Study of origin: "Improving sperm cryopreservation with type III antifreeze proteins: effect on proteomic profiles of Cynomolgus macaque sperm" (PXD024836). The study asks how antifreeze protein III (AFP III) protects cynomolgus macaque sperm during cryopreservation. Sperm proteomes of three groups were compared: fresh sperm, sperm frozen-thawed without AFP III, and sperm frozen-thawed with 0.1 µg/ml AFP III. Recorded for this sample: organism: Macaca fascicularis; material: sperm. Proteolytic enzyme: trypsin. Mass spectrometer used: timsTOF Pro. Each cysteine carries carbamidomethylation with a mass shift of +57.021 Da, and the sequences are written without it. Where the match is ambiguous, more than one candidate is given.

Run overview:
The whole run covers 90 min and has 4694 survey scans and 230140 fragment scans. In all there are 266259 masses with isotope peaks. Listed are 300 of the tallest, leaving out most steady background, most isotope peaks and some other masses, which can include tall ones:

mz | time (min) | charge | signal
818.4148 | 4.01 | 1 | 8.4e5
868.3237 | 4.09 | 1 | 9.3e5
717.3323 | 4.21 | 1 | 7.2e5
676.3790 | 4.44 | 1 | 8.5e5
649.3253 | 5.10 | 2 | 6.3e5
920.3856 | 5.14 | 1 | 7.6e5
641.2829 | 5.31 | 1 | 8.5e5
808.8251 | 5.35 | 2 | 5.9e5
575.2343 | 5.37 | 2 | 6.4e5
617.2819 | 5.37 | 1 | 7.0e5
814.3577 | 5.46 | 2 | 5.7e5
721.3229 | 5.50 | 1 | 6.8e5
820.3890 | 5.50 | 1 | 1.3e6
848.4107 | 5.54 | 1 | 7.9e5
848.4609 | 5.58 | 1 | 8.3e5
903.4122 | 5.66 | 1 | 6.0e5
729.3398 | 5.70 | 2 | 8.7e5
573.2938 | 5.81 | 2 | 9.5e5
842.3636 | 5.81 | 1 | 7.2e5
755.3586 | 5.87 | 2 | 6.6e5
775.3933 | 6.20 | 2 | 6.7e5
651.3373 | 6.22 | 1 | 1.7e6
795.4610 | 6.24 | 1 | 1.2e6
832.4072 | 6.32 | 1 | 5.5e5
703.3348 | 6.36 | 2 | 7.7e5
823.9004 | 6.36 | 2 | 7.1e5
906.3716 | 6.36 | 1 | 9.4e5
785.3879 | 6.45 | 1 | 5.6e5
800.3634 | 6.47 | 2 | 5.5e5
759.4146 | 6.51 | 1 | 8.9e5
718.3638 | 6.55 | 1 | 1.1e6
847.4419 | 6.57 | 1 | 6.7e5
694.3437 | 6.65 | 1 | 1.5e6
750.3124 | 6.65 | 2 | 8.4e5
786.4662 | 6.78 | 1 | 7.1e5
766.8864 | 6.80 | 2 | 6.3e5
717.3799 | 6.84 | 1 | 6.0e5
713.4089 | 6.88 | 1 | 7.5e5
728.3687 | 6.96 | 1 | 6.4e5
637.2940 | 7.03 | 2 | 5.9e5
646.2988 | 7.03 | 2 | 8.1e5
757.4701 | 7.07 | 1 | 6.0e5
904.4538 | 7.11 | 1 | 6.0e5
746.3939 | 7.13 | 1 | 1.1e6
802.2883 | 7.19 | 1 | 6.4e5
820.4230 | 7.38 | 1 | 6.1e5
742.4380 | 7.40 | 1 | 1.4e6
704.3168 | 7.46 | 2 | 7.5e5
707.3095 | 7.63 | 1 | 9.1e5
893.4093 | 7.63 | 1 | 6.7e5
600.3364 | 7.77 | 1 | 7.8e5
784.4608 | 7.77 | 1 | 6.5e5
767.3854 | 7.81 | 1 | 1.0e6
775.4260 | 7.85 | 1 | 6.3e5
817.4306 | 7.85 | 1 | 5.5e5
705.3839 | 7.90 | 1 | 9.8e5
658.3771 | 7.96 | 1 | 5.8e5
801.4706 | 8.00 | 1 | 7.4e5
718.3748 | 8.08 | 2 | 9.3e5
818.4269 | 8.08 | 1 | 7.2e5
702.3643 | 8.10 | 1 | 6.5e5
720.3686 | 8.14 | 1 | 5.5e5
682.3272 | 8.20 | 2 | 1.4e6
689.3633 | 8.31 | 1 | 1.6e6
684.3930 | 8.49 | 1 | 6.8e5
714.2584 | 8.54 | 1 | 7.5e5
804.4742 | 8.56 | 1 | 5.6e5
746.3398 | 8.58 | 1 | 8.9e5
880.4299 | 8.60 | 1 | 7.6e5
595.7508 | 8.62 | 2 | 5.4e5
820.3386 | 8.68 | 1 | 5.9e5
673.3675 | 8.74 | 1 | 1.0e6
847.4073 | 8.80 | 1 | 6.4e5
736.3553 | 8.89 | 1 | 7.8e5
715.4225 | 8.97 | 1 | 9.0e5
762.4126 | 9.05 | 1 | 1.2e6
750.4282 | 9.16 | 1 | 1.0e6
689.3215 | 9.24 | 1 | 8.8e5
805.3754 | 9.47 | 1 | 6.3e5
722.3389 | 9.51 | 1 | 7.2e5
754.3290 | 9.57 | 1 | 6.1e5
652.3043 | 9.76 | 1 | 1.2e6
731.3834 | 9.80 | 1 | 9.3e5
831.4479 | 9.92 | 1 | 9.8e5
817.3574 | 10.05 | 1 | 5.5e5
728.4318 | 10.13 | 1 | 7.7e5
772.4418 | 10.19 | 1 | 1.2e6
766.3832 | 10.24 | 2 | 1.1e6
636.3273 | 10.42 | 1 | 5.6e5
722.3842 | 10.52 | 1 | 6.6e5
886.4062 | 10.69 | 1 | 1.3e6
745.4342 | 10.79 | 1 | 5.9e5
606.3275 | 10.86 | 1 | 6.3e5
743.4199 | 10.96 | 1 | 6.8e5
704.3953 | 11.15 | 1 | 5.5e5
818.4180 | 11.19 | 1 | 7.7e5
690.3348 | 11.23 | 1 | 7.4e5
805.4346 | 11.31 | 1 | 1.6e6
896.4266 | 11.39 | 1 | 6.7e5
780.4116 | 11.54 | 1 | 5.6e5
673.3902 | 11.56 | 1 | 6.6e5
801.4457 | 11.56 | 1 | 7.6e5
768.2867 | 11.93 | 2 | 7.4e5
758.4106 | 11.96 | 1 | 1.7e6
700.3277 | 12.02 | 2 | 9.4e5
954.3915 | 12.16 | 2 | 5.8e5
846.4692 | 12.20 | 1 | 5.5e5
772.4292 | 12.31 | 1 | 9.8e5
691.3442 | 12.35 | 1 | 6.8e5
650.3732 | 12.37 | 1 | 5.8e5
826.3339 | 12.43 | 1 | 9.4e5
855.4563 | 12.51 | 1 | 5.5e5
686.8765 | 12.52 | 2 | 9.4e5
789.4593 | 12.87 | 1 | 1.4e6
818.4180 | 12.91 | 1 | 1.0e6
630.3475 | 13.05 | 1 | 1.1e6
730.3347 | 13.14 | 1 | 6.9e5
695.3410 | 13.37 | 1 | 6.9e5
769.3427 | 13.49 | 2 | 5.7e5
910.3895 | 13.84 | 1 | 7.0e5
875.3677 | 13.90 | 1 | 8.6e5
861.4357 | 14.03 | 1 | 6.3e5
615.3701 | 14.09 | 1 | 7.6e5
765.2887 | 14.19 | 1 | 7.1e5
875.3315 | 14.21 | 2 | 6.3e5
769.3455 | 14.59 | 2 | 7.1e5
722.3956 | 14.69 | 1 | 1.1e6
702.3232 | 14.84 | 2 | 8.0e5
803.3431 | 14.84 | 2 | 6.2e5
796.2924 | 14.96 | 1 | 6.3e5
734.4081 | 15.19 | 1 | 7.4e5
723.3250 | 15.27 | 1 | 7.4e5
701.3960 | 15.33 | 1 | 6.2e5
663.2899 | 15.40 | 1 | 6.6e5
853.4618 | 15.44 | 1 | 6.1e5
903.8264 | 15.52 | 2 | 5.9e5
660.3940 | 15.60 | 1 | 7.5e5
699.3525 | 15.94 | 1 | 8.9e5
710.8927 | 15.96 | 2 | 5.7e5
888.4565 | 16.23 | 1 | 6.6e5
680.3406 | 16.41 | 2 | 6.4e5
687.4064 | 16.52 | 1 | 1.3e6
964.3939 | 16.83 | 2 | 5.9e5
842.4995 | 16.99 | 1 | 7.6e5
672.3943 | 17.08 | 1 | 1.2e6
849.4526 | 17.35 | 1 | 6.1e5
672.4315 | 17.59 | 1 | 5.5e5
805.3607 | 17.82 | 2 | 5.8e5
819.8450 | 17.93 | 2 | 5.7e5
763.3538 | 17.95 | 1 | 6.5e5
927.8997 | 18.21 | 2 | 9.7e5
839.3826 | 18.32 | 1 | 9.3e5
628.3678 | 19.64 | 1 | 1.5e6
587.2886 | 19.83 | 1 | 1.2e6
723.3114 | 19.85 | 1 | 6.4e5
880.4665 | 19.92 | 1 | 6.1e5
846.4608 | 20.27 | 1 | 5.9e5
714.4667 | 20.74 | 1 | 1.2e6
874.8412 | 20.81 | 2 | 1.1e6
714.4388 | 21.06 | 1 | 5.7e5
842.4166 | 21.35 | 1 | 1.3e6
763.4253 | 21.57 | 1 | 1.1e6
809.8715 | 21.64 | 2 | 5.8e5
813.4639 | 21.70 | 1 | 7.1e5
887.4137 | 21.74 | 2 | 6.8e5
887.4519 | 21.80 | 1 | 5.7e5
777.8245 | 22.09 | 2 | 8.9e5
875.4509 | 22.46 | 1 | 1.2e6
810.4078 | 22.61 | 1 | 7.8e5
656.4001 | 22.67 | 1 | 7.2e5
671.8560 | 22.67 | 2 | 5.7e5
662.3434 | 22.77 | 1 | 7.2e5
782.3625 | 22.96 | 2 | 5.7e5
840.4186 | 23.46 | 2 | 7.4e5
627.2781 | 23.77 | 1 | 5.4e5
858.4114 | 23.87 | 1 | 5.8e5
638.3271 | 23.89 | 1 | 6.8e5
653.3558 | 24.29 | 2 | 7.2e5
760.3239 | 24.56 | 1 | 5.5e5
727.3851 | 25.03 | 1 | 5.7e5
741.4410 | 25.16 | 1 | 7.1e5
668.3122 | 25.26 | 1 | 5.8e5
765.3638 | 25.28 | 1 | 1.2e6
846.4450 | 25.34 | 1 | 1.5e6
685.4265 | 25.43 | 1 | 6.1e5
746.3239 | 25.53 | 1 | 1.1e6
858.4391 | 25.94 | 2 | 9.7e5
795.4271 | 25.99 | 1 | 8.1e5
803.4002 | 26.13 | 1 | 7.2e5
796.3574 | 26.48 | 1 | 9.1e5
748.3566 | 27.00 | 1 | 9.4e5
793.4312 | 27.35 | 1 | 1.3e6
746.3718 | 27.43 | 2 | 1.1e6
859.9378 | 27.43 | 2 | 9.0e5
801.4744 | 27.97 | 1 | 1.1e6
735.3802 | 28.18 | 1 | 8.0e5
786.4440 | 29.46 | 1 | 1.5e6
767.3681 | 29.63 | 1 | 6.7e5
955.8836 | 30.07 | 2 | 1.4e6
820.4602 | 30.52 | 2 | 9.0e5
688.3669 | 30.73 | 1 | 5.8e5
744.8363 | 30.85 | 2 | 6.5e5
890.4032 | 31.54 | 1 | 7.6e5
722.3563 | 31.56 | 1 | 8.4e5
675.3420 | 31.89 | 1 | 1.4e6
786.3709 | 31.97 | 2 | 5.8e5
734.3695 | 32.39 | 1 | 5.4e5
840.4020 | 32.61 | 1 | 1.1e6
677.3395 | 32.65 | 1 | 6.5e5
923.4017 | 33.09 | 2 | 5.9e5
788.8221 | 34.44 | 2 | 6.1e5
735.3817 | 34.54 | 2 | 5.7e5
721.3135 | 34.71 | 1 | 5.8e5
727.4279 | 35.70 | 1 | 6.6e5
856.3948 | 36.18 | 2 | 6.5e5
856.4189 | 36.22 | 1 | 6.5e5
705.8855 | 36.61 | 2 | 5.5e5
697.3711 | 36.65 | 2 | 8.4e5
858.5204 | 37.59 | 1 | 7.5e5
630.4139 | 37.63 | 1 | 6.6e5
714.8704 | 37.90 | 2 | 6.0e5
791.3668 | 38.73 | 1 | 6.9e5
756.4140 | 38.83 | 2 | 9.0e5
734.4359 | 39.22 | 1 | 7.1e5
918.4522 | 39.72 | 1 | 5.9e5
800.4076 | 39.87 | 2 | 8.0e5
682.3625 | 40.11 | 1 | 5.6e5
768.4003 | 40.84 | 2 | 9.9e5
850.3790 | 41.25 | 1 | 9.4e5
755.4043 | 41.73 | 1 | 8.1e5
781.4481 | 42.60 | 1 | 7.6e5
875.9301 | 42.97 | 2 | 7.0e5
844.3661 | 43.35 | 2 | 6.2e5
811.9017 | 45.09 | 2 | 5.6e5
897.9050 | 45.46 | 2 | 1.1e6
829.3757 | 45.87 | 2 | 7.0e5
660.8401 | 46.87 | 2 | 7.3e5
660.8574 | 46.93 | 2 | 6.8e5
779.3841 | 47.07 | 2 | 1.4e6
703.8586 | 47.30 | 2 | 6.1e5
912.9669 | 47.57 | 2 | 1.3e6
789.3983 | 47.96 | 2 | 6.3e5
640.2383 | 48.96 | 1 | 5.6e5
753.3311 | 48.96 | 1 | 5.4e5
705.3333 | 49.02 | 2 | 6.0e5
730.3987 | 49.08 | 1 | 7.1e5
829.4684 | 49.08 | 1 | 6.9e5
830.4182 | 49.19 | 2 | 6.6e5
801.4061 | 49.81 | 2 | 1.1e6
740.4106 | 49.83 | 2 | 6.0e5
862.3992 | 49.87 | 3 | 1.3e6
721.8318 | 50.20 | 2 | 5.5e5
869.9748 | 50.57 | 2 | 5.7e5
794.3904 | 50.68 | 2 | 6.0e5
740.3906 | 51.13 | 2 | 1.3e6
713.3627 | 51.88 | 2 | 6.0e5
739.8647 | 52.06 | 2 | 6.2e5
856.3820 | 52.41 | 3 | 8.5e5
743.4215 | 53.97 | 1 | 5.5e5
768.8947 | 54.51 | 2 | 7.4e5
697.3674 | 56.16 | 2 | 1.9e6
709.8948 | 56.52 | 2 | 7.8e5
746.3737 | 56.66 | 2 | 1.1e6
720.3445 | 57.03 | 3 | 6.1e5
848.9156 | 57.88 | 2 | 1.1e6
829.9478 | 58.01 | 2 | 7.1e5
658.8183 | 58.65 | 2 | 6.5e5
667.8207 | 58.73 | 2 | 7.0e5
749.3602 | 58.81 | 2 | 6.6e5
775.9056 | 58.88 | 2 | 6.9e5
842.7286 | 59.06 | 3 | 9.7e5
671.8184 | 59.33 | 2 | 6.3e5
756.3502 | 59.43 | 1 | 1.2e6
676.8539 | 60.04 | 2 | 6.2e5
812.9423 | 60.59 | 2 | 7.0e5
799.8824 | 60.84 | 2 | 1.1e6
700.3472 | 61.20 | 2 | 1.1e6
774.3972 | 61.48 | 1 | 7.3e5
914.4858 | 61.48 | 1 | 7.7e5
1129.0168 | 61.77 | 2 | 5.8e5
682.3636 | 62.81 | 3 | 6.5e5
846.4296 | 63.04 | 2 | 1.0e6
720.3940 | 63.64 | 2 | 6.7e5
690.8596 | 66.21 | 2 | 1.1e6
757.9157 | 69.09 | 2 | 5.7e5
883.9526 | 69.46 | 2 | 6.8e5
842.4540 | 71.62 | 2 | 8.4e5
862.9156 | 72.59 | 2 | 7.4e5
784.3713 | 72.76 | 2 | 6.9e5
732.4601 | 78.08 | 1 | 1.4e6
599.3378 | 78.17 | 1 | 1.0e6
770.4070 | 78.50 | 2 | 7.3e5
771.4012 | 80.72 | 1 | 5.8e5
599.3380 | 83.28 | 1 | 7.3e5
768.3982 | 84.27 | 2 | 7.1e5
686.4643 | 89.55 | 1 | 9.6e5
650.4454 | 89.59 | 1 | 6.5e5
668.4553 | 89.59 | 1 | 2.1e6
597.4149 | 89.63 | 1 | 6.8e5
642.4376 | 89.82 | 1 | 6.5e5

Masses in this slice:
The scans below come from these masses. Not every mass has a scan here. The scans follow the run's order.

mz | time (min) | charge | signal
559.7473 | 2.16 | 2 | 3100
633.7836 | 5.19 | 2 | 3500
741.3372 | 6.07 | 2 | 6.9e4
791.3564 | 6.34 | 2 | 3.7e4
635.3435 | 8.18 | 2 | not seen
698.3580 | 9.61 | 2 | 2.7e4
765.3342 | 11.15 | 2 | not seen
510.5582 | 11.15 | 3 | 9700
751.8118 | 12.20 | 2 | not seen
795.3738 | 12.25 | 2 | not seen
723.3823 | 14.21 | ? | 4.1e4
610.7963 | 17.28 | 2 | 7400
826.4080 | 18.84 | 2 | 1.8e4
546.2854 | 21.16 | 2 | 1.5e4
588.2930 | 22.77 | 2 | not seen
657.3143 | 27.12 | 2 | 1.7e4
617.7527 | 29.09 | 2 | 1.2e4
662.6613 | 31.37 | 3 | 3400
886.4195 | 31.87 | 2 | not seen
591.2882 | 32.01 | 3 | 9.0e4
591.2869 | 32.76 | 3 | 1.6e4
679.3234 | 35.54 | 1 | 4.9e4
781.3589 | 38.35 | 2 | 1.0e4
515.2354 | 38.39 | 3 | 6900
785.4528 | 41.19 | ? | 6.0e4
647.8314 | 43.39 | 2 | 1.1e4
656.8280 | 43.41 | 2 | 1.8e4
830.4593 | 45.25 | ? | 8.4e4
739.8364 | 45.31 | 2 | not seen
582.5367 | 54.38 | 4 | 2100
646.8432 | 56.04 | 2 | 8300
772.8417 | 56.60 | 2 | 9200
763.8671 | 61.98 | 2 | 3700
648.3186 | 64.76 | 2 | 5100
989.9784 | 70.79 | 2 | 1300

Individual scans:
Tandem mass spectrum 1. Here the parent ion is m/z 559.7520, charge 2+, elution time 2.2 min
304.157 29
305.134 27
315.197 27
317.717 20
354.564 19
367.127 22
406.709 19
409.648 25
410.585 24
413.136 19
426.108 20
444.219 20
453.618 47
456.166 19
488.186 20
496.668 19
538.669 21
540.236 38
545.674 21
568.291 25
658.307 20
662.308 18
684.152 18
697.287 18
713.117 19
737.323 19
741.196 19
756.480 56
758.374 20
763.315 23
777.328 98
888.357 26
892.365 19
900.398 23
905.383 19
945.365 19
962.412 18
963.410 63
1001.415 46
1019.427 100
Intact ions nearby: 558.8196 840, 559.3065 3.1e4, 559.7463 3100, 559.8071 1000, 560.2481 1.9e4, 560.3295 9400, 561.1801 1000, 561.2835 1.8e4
Peptide: VGGQDTQEER, 99%
Identified fragments: y2 304.157, b6-H2O 540.236, y5 662.308, y6 777.328, y7-NH3 888.357, y7 905.383, y8-NH3 945.365, y8 962.412, y9-H2O 1001.415, y9 1019.427

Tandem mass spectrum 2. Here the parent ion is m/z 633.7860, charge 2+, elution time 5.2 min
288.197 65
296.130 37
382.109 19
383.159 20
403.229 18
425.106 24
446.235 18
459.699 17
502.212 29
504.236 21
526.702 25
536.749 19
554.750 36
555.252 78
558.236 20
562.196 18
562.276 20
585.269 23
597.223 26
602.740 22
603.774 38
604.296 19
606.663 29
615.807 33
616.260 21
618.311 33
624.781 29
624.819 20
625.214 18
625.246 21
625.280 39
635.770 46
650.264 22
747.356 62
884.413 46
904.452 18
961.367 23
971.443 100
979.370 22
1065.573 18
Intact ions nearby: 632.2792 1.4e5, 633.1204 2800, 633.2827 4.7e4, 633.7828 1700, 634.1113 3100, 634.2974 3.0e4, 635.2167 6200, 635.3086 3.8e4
Peptide: TGHSHESQDLR, 99%
Identified fragments: y2 288.197, b3 296.130, b4 383.159, y3 403.229, b5-H2O 502.212, y9^2 554.750, y5 618.311, p-H2O^2 624.781, p-NH3^2 625.280, y6 747.356, y7 884.413, b9-H2O 961.367, y8 971.443, b9 979.370

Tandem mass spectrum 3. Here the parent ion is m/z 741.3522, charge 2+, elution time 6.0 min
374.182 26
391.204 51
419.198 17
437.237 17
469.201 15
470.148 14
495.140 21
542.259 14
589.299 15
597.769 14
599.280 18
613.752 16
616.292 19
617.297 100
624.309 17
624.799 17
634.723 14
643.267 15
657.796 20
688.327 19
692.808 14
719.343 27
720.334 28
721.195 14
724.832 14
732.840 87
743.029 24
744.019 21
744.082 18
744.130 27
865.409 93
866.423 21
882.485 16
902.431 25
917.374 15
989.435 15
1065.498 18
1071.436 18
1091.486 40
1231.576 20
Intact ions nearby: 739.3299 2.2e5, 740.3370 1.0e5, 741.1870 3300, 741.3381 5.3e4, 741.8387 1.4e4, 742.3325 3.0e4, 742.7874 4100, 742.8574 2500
Peptide: YARPEPSTYQNR, 90%
Identified fragments: b3-NH3 374.182, b3 391.204, b5-H2O 599.280, b5 617.297, y10^2 624.309, p-NH3^2 732.840, y7 865.409, b8 902.431, b9 1065.498, y9 1091.486

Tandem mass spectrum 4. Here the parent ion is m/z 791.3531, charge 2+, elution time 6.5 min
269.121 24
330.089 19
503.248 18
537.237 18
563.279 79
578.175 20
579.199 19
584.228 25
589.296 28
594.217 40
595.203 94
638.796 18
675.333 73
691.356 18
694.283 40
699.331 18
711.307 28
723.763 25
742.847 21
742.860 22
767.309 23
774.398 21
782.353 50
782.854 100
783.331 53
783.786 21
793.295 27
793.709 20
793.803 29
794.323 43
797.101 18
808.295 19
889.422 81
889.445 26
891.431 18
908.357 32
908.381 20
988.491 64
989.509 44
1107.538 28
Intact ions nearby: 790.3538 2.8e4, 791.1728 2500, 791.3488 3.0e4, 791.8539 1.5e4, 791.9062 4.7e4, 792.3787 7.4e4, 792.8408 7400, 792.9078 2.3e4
Peptide: D[-18.0106]SSGQHVDVSPTSQR, 85%
Identified fragments: y10^2 563.279, b6 594.217, y6 675.333, y13^2 699.331, y14^2 742.847, y7 774.398, p-H2O^2 782.353, y8 889.422, y9 988.491, y10-H2O 1107.538

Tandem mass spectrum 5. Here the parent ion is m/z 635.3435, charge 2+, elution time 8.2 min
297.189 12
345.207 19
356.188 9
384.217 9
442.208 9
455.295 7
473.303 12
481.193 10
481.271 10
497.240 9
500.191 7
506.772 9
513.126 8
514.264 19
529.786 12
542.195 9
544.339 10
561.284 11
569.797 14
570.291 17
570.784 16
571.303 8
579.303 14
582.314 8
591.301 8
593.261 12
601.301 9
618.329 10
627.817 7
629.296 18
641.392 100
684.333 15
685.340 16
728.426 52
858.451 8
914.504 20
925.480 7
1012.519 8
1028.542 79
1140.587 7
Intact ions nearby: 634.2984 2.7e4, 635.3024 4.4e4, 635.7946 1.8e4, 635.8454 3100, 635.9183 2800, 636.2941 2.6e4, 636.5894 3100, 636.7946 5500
Peptide: LQNWSPAKPTK, 99%
Identified fragments: PAK internal 297.189, y3 345.207, b3 356.188, SPAK internal 384.217, y4-H2O 455.295, y4 473.303, y5 544.339, y10-H2O^2 569.797, y10-NH3^2 570.291, a5 601.301, b5 629.296, y6 641.392, y7 728.426, y8 914.504, b8 925.480, y9 1028.542

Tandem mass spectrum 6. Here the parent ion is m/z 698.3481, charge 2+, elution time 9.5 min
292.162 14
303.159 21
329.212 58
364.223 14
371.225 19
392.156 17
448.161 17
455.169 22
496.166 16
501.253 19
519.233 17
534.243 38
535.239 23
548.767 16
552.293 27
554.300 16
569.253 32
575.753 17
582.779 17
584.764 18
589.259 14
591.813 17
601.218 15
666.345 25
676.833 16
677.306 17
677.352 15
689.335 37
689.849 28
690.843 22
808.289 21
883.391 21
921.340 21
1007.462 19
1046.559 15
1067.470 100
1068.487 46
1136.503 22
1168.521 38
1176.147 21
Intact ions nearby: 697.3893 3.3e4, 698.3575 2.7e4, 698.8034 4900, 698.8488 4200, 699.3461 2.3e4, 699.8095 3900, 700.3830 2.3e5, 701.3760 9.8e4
Peptide: KVTPSSDEYELK, 99%
Identified fragments: b3 329.212, y3-H2O 371.225, y9^2 534.243, y4 552.293, y10-H2O^2 575.753, y10^2 584.764, p-H2O^2 689.335, y7 883.391, b9 1007.462, y9 1067.470, b10 1136.503, y10 1168.521

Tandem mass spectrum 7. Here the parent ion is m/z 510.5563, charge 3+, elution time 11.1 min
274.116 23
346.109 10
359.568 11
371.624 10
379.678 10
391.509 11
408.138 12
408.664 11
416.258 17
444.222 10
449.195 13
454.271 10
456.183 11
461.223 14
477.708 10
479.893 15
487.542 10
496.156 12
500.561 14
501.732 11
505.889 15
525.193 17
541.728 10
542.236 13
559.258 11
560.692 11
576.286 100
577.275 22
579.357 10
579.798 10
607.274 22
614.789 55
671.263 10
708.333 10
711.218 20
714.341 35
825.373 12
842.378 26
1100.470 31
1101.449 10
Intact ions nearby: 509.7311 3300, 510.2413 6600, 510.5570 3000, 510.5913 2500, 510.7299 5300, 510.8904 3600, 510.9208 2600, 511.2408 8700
Peptide: DWKEEEHCLQR, 99%
Identified fragments: a2 274.116, y3 416.258, WKE internal 444.222, b7^2 477.708, EEEH internal 525.193, y8-H2O^2 541.728, y8-NH3^2 542.236, b4 559.258, y4 576.286, y9^2 614.789, b5-NH3 671.263, y6-NH3 825.373, y6 842.378, y8 1100.470

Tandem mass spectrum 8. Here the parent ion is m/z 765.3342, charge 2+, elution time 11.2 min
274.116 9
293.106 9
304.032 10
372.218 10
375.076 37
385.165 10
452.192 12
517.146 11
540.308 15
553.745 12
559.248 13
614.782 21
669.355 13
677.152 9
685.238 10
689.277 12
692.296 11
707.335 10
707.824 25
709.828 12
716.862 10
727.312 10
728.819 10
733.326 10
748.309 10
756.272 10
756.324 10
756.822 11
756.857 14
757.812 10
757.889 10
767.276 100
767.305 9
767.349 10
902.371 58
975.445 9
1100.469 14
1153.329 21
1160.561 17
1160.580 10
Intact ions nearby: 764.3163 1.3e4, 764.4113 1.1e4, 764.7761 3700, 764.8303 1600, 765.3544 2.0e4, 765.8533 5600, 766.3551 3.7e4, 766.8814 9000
Same neutral mass as scan 7, in a different charge state and at about the same time. Shared peaks include that scan's b4, y8 and y9^2.
Peptide: DWKEEEHCLQR, 90%
Identified fragments: a2 274.116, b4 559.248, y9^2 614.782, y10^2 707.824, p-H2O^2 756.324, p-NH3^2 756.822, y8 1100.469

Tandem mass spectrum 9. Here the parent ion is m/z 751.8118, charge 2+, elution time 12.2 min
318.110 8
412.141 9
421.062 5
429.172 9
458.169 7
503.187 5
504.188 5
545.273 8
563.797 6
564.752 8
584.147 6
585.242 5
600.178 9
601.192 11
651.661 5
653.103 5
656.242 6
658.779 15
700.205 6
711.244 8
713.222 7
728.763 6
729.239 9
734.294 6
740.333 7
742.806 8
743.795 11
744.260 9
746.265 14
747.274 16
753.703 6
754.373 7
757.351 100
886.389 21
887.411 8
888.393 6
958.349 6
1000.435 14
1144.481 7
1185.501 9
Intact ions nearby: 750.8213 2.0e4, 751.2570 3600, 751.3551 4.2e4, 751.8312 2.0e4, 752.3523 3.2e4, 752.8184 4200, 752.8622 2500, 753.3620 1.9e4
Peptide: GEMGQNEPDQGGQR, 99%
Identified fragments: b3 318.110, b5 503.187, y5 545.273, y10^2 564.752, y12^2 658.779, b7-NH3 729.239, y7-NH3 740.333, p-H2O^2 742.806, b7 746.265, y7 757.351, y8 886.389, b9 958.349, y9 1000.435, y11 1185.501

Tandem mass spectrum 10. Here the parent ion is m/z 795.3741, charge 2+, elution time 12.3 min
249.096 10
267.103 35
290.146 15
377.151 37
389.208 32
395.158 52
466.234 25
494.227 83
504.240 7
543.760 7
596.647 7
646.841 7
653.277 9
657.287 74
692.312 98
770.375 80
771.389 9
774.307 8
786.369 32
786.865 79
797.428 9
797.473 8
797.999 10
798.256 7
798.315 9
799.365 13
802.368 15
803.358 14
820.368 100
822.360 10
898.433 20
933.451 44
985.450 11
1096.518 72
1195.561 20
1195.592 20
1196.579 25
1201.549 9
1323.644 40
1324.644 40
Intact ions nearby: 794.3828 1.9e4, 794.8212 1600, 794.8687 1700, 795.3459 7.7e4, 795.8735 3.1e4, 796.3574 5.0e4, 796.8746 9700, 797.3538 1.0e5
Peptide: HEQVYIQSTDVDR, 99%
Identified fragments: b2-H2O 249.096, b2 267.103, y2 290.146, b3-H2O 377.151, y3 389.208, b3 395.158, a4 466.234, b4 494.227, y4 504.240, b9^2 543.760, b5 657.287, y6 692.312, b6 770.375, p-H2O^2 786.369, p-NH3^2 786.865, y7-H2O 802.368, y7-NH3 803.358, y7 820.368, b7 898.433, y8 933.451, b8 985.450, y9 1096.518, y10 1195.592, b10 1201.549, y11 1323.644, y11 M+1 1324.644

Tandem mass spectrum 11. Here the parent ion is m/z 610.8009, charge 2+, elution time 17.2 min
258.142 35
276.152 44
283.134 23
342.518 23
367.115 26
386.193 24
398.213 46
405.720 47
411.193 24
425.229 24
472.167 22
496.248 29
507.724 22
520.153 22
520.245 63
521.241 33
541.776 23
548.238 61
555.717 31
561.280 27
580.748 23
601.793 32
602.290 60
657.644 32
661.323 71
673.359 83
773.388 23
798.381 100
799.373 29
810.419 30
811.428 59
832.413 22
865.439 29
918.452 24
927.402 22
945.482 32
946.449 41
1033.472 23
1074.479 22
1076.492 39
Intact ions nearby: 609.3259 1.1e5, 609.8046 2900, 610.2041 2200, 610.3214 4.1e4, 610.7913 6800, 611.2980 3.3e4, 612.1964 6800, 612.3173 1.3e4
Peptide: [-18.0106]-EDLAHLHFEK, 45%
Identified fragments: y2-H2O 258.142, y2 276.152, LHF internal 398.213, y6^2 405.720, a5 520.245, b5 548.238, p-H2O^2 601.793, p-NH3^2 602.290, b6 661.323, y5 673.359, b7 798.381, y6 810.419, b9 1074.479

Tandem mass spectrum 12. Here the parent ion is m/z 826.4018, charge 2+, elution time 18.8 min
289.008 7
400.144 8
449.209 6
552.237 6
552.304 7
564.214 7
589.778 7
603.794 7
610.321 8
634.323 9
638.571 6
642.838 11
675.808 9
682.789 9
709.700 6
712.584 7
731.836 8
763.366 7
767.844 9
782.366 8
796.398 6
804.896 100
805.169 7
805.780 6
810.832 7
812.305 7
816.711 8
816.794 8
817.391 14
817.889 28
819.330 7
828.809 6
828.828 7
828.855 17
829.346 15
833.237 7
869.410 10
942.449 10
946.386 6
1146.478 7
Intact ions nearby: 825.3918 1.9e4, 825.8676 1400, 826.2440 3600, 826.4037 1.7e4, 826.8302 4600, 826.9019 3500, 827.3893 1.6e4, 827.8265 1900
Peptide: K[+43.0058]QQAKFDECVLDK, 30% or KQQAK[+43.0058]FDECVLDK, 10%
These differ only in where the modification sits.
Identified fragments, assuming the first: b9^2 589.778, y10-H2O^2 603.794, b5-NH3 610.321, y5 634.323, y6 763.366, p-H2O^2 817.391, p-NH3^2 817.889

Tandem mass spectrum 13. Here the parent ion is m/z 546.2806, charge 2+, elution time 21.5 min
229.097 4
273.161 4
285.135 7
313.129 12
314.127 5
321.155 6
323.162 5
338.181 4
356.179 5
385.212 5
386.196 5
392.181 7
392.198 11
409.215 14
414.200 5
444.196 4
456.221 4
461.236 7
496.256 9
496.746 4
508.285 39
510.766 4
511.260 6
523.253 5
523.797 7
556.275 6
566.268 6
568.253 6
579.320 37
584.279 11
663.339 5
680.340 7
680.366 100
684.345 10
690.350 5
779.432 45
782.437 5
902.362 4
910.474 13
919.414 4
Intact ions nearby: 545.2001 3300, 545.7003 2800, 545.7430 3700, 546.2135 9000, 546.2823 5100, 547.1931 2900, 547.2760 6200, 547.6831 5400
Peptide: no reliable match

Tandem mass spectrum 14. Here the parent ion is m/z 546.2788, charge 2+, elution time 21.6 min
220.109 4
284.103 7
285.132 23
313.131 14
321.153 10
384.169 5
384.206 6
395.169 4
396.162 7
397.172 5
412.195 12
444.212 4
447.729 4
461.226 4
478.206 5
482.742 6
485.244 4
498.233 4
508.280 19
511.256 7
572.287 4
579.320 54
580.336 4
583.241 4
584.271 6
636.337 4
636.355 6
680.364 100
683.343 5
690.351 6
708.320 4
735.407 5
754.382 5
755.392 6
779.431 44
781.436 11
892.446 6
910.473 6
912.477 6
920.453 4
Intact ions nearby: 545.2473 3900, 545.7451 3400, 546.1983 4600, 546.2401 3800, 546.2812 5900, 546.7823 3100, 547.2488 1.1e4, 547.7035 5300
Peptide: no peptide assigned

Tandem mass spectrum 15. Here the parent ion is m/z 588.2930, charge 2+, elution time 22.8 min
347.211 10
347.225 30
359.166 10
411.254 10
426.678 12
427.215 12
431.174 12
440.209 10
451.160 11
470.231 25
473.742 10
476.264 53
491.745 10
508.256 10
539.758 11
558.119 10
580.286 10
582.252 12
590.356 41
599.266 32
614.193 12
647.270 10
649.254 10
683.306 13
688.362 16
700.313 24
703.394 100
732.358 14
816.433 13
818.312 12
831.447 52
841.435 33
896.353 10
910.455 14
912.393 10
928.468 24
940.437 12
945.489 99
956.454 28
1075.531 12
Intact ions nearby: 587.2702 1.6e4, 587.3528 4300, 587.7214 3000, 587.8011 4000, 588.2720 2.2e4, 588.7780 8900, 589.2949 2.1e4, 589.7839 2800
Peptide: TENQNLETVK, 99%
Identified fragments: y3 347.225, NQNL internal 470.231, y4 476.264, b6 700.313, y6 703.394, y7 831.447, b8-H2O 912.393, y8-NH3 928.468, y8 945.489

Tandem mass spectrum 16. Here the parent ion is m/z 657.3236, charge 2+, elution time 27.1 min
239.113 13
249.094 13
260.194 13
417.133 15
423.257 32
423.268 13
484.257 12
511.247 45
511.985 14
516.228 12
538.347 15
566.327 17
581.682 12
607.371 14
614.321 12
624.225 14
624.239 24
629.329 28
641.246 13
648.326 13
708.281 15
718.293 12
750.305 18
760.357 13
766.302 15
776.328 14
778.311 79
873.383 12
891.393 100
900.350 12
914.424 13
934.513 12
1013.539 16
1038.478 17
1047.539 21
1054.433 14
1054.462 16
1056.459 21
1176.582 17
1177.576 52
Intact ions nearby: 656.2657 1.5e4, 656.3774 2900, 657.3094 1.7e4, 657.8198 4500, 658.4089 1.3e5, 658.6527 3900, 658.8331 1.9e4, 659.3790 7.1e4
Peptide: HENYYALYLK, 99%
Identified fragments: a2 239.113, b2-H2O 249.094, y2 260.194, y3 423.257, YYAL internal 511.247, y5 607.371, p-H2O^2 648.326, b6 778.311, b7-H2O 873.383, b7 891.393, y8 1047.539, b8 1054.462, y9 1176.582

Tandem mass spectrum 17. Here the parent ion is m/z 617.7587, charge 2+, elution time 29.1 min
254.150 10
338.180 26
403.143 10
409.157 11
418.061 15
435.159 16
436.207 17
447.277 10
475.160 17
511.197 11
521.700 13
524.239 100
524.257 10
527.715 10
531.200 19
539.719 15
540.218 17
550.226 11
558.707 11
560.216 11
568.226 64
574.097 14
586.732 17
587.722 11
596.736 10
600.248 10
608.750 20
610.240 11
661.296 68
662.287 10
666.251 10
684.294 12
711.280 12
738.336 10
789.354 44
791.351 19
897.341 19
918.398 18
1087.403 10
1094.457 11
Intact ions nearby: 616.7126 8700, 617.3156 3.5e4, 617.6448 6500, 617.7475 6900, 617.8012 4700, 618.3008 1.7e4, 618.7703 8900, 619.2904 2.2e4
Peptide: VGCEQHGEYR, 99%
Identified fragments: y2 338.180, b9-H2O^2 521.700, y4 524.239, y8-NH3^2 531.200, y8^2 539.719, y8^2 M+1 540.218, y9^2 568.226, p-H2O^2 608.750, y5 661.296, b6 711.280, y6 789.354, b8 897.341, y7 918.398

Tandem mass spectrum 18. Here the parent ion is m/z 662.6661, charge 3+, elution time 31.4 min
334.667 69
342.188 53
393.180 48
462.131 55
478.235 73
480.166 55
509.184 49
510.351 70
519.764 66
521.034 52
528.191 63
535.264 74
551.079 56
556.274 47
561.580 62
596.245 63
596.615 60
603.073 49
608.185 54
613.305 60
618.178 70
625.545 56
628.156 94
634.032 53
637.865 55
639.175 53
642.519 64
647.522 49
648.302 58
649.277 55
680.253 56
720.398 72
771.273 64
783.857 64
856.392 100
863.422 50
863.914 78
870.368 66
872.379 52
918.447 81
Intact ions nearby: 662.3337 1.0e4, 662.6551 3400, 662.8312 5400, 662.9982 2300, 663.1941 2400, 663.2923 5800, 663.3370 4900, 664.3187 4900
Peptide: LFSAHYHVLIDDSQVNK, 60%
Identified fragments: b8^2 478.235, b15^2 863.422, y8 918.447

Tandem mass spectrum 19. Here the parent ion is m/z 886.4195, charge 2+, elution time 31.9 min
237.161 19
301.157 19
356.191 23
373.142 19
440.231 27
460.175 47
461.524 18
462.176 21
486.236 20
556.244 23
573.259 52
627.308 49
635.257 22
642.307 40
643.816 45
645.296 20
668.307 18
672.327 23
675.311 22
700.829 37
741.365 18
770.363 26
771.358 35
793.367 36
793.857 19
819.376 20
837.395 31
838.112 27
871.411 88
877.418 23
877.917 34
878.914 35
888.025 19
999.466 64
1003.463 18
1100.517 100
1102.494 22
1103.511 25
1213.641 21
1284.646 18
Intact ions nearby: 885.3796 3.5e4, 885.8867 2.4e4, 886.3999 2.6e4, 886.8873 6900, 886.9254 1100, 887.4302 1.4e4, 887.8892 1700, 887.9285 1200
Peptide: VSWDALTQTQAMHQR, 99%
Identified fragments: y3 440.231, SWDA internal 460.175, y5 642.307, b6 672.327, y6 770.363, y13^2 793.367, y7 871.411, p-H2O^2 877.418, p-H2O^2 M+1 877.917, y8 999.466, y9 1100.517

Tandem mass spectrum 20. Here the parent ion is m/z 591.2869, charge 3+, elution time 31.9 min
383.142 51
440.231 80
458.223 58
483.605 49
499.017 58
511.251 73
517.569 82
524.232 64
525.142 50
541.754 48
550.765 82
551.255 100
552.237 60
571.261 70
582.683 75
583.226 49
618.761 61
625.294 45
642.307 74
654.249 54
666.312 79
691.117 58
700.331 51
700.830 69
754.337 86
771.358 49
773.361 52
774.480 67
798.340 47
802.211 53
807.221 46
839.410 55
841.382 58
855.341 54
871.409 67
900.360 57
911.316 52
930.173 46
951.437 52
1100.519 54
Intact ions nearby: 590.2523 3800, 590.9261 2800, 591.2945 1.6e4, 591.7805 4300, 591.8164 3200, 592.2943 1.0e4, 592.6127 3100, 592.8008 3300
Same neutral mass as scan 19, in a different charge state and at about the same time. Recurring here: scan 19's y3, y5, y7 and y9.
Peptide: VSWDALTQTQAMHQR, 90%
Identified fragments: y3 440.231, y9-H2O^2 541.754, y9^2 550.765, y5 642.307, y12^2 700.331, y12^2 M+1 700.830, y7 871.409, y9 1100.519

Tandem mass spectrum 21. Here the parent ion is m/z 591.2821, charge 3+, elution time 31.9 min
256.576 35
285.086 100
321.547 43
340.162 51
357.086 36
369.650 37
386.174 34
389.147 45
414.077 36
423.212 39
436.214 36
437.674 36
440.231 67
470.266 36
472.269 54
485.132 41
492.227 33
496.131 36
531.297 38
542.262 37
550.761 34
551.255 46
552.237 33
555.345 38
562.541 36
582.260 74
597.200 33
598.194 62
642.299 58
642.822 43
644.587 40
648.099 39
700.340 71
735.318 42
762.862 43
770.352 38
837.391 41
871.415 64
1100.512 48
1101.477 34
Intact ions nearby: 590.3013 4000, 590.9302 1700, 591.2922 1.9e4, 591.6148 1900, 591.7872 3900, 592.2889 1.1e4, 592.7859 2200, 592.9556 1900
The same neutral mass as scan 19, in a different charge state and at about the same time. Shared peaks include that scan's y3, y5, y6, y7 and y9.
Peptide: VSWDALTQTQAMHQR, 90%
Identified fragments: y3-NH3 423.212, y7^2 436.214, y3 440.231, y9^2 550.761, y5 642.299, y11^2 642.822, y12^2 700.340, y6 770.352, y7 871.415, y9 1100.512

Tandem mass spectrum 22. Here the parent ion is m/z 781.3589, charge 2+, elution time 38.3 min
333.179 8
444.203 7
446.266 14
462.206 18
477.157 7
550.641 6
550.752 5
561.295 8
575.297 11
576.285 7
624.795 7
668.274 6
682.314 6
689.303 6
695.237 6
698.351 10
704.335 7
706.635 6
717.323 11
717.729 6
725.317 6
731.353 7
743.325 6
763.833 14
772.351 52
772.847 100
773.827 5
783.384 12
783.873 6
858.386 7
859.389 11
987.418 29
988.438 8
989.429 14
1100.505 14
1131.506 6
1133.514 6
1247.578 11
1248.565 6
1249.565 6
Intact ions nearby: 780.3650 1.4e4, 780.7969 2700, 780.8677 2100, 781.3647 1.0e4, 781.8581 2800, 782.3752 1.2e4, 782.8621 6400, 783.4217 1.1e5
Peptide: QWFIECHDLTGR, 99%
Identified fragments: y3 333.179, b3-H2O 444.203, y4 446.266, b3 462.206, y9^2 550.752, y5 561.295, b4 575.297, y6 698.351, b5 704.335, y11^2 717.323, p-H2O^2 772.351, p-NH3^2 772.847, y7 858.386, y8 987.418, y9 1100.505, y10 1247.578

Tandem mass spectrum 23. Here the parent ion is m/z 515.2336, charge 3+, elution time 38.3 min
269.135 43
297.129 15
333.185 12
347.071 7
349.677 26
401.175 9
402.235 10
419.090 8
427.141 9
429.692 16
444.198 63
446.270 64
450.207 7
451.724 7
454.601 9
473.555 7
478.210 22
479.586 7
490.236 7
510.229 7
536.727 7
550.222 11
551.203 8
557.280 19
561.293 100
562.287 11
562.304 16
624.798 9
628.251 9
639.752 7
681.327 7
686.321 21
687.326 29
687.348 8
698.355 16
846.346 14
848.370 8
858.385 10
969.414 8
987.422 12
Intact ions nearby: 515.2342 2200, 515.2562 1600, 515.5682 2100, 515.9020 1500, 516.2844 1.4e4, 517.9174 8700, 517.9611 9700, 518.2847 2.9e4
Against scan 22, the neutral mass is about 18.02 Da lighter. The peaks in common include scan 22's y3, y4, y5, y6 and y7. Moved by the same mass: scan 22's b5 to 686.321, y8 to 969.414.
Peptide: QWFIE[-18.0106]CHDLTGR, 55%
Identified fragments: b2-H2O 297.129, y3 333.185, y6^2 349.677, y7^2 429.692, b3-H2O 444.198, y4 446.270, b4-H2O 557.280, y5 561.293, y6-NH3 681.327, b5 686.321, y6 698.355, b6 846.346, y7 858.385, y8 969.414

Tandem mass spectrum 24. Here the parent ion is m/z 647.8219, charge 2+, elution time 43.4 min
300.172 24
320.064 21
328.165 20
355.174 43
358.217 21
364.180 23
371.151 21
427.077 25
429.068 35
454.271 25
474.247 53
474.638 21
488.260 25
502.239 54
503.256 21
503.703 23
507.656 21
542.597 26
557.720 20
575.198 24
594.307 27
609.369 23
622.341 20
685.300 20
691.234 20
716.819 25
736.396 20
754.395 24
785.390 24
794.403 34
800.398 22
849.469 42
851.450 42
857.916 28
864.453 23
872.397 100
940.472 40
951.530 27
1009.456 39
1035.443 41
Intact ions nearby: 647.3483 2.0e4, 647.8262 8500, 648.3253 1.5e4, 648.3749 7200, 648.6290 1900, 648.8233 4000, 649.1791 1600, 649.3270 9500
Peptide: unidentified

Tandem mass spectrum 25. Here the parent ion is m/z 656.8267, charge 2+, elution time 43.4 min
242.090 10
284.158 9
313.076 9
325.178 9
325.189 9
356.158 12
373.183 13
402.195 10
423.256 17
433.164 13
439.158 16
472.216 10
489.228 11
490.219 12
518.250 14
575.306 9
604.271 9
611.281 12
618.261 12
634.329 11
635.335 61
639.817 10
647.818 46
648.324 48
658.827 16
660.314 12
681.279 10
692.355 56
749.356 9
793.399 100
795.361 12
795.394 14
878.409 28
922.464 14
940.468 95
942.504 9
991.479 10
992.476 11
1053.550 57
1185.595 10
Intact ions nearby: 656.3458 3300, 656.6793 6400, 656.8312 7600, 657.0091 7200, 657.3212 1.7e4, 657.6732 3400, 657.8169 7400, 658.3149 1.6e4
Peptide: QMIFTGPDYIK, 99%
Identified fragments: b3-NH3 356.158, b3 373.183, y3 423.256, GPDY internal 433.164, PDYI internal 489.228, b5-NH3 604.271, y5 635.335, p-H2O^2 647.818, p-H2O^2 M+1 648.324, b6-H2O 660.314, y6 692.355, y7 793.399, y8-H2O 922.464, y8 940.468, y9 1053.550

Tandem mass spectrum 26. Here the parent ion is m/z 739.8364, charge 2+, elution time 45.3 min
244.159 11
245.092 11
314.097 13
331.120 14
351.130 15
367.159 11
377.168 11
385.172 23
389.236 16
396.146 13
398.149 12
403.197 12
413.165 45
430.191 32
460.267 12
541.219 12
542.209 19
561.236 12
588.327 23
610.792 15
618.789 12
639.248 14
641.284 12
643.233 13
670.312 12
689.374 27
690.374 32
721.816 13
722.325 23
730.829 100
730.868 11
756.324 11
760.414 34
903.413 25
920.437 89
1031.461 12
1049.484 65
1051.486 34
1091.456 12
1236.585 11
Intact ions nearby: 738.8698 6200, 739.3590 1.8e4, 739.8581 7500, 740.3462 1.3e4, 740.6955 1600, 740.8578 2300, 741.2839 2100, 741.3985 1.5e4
Peptide: QDSVECATQALEK, 99%
Identified fragments: b3-NH3 314.097, b3 331.120, y3 389.236, b4-NH3 413.165, b4 430.191, y4 460.267, b5-H2O 541.219, b5-NH3 542.209, y5 588.327, y6 689.374, p-H2O^2 730.829, y7 760.414, y8-NH3 903.413, y8 920.437, y9-H2O 1031.461, y9 1049.484

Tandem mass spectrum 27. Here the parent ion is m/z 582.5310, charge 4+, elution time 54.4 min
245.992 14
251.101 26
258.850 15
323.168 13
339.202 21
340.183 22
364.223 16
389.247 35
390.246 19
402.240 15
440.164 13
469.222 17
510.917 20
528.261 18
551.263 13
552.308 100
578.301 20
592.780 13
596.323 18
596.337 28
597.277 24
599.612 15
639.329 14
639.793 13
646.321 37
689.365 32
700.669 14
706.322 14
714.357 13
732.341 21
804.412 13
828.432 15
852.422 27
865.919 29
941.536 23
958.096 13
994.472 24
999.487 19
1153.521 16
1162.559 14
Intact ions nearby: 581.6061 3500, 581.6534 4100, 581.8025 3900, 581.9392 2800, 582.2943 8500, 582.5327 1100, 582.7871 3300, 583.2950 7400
Peptide: PLEEQPDKLDYFYHYLTR, 99%
Identified fragments: b3 340.183, y3 389.247, b4 469.222, y4 552.308, b5 597.277, y5 689.365, y16^3 706.322, y6 852.422, y13^2 865.919, y15^2 994.472, y7 999.487, y8 1162.559

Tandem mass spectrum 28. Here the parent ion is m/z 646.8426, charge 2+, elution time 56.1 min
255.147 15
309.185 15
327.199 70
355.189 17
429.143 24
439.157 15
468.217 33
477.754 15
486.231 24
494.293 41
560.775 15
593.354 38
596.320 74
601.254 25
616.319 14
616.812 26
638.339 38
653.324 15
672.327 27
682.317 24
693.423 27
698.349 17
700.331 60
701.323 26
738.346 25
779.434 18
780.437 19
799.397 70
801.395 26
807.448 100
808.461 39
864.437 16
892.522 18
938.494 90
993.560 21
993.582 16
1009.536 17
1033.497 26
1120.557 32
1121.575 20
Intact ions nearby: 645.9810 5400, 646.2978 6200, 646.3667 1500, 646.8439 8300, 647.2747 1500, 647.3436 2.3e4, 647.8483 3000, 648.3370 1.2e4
Peptide: TVT[-18.0106]AMDVVYALK, 55% or T[-18.0106]VTAMDVVYALK, 35%
These differ only in where the modification sits.
Identified fragments, assuming the first: a4 327.199, b4 355.189, b5-H2O 468.217, b5 486.231, y4 494.293, y5 593.354, y11^2 596.320, b6 601.254, p-NH3^2 638.339, b7-H2O 682.317, b7 700.331, b8 799.397, y7 807.448, y8 938.494, y9 1009.536, b10 1033.497

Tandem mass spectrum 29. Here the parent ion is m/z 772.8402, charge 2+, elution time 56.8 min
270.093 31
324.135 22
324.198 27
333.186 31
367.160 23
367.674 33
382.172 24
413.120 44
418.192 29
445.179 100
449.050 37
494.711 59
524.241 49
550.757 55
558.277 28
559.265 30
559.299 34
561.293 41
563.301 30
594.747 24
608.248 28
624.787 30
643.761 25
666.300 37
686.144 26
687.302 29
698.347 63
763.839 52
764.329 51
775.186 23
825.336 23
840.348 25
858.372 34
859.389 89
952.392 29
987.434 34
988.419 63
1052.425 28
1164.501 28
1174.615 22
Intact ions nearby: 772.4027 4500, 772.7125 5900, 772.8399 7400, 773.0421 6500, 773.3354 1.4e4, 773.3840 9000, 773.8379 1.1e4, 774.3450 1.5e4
Against scan 22, this peptide measures about 17.04 Da lighter. Recurring here: that scan's y3, y5, y6, y7, y8 and y9^2. Shifted by that mass: that scan's b3 to 445.179, b5 to 687.302.
Peptide: [-17.0265]-QWFIECHDLTGR, 99%
Identified fragments: y3 333.186, CHD internal 413.120, b3 445.179, y9^2 550.757, b4 558.277, y5 561.293, b5 687.302, y6 698.347, p-H2O^2 763.839, p-NH3^2 764.329, y7 858.372, y8 987.434

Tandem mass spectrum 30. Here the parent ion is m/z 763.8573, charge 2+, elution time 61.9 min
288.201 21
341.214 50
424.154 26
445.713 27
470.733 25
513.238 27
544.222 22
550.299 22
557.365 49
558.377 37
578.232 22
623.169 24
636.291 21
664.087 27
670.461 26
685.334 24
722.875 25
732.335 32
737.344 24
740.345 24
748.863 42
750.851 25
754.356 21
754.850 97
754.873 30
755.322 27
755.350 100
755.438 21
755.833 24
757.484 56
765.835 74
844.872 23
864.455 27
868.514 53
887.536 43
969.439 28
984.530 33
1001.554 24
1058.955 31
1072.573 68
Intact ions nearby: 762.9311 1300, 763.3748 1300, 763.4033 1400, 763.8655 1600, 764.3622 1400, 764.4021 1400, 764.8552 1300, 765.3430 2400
Peptide: unassigned

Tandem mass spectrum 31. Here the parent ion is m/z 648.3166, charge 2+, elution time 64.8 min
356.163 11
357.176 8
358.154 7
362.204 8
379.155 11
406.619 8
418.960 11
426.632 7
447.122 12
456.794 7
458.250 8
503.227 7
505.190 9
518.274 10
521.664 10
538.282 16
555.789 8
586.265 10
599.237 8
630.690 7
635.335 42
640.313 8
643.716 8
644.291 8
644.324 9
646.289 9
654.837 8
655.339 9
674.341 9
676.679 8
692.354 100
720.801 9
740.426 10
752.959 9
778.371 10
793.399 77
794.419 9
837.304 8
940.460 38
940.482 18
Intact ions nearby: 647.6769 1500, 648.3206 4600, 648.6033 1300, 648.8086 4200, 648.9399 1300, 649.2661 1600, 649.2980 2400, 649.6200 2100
Compared with scan 25, the neutral mass is about 17.02 Da lighter. The peaks in common include that scan's y5, y6, y7 and y8. Moved by the same mass: that scan's b3 to 356.163.
Peptide: [-17.0265]-QMIFTGPDYIK, 99%
Identified fragments: b3 356.163, IFT internal 362.204, b4 503.227, y9-H2O^2 518.274, y4 538.282, b5-H2O 586.265, y5 635.335, y6-H2O 674.341, y6 692.354, y7 793.399, y8 940.460

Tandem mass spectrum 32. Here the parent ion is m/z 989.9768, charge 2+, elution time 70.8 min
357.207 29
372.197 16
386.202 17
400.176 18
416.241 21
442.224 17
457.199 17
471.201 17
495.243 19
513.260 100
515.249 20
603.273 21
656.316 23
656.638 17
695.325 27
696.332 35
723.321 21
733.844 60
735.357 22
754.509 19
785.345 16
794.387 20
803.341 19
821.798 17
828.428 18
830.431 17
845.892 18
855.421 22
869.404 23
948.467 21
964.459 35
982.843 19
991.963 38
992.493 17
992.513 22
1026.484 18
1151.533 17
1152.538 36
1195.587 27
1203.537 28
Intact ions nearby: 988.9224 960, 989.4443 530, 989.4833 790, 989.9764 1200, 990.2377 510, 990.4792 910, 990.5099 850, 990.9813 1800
Peptide: LEQAAPAFEDLVYGWNR, 90%
Identified fragments: EQAA internal 400.176, b4 442.224, b5-H2O 495.243, b5 513.260, y5 695.325, y12^2 733.844, y6 794.387, b8 828.428, y9 1151.533

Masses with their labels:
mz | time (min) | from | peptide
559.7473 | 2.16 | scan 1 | VGGQDTQEER
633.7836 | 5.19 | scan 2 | TGHSHESQDLR
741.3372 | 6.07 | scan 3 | YARPEPSTYQNR
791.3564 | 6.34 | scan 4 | D[-18.0106]SSGQHVDVSPTSQR
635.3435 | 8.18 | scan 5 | LQNWSPAKPTK
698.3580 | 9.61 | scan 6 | KVTPSSDEYELK
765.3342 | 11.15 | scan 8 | DWKEEEHCLQR
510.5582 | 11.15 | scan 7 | DWKEEEHCLQR
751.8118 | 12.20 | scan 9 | GEMGQNEPDQGGQR
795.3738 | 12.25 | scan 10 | HEQVYIQSTDVDR
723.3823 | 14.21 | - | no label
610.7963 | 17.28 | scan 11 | [-18.0106]-EDLAHLHFEK (only a guess)
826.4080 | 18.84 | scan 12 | K[+43.0058]QQAKFDECVLDK (only a guess)
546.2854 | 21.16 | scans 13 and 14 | no label
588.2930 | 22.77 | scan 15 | TENQNLETVK
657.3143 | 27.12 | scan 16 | HENYYALYLK
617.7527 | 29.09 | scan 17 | VGCEQHGEYR
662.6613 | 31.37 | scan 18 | LFSAHYHVLIDDSQVNK (uncertain)
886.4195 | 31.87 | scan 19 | VSWDALTQTQAMHQR
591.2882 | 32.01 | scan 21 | VSWDALTQTQAMHQR
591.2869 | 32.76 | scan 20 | VSWDALTQTQAMHQR
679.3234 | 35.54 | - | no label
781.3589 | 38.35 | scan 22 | QWFIECHDLTGR
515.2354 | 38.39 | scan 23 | QWFIE[-18.0106]CHDLTGR (uncertain)
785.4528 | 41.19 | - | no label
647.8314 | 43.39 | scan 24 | no label
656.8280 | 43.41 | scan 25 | QMIFTGPDYIK
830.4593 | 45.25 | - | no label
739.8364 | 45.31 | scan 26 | QDSVECATQALEK
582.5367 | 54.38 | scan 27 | PLEEQPDKLDYFYHYLTR
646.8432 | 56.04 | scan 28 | TVT[-18.0106]AMDVVYALK (site uncertain)
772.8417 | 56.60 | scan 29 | [-17.0265]-QWFIECHDLTGR
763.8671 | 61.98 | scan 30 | no label
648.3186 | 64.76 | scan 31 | [-17.0265]-QMIFTGPDYIK
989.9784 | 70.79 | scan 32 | LEQAAPAFEDLVYGWNR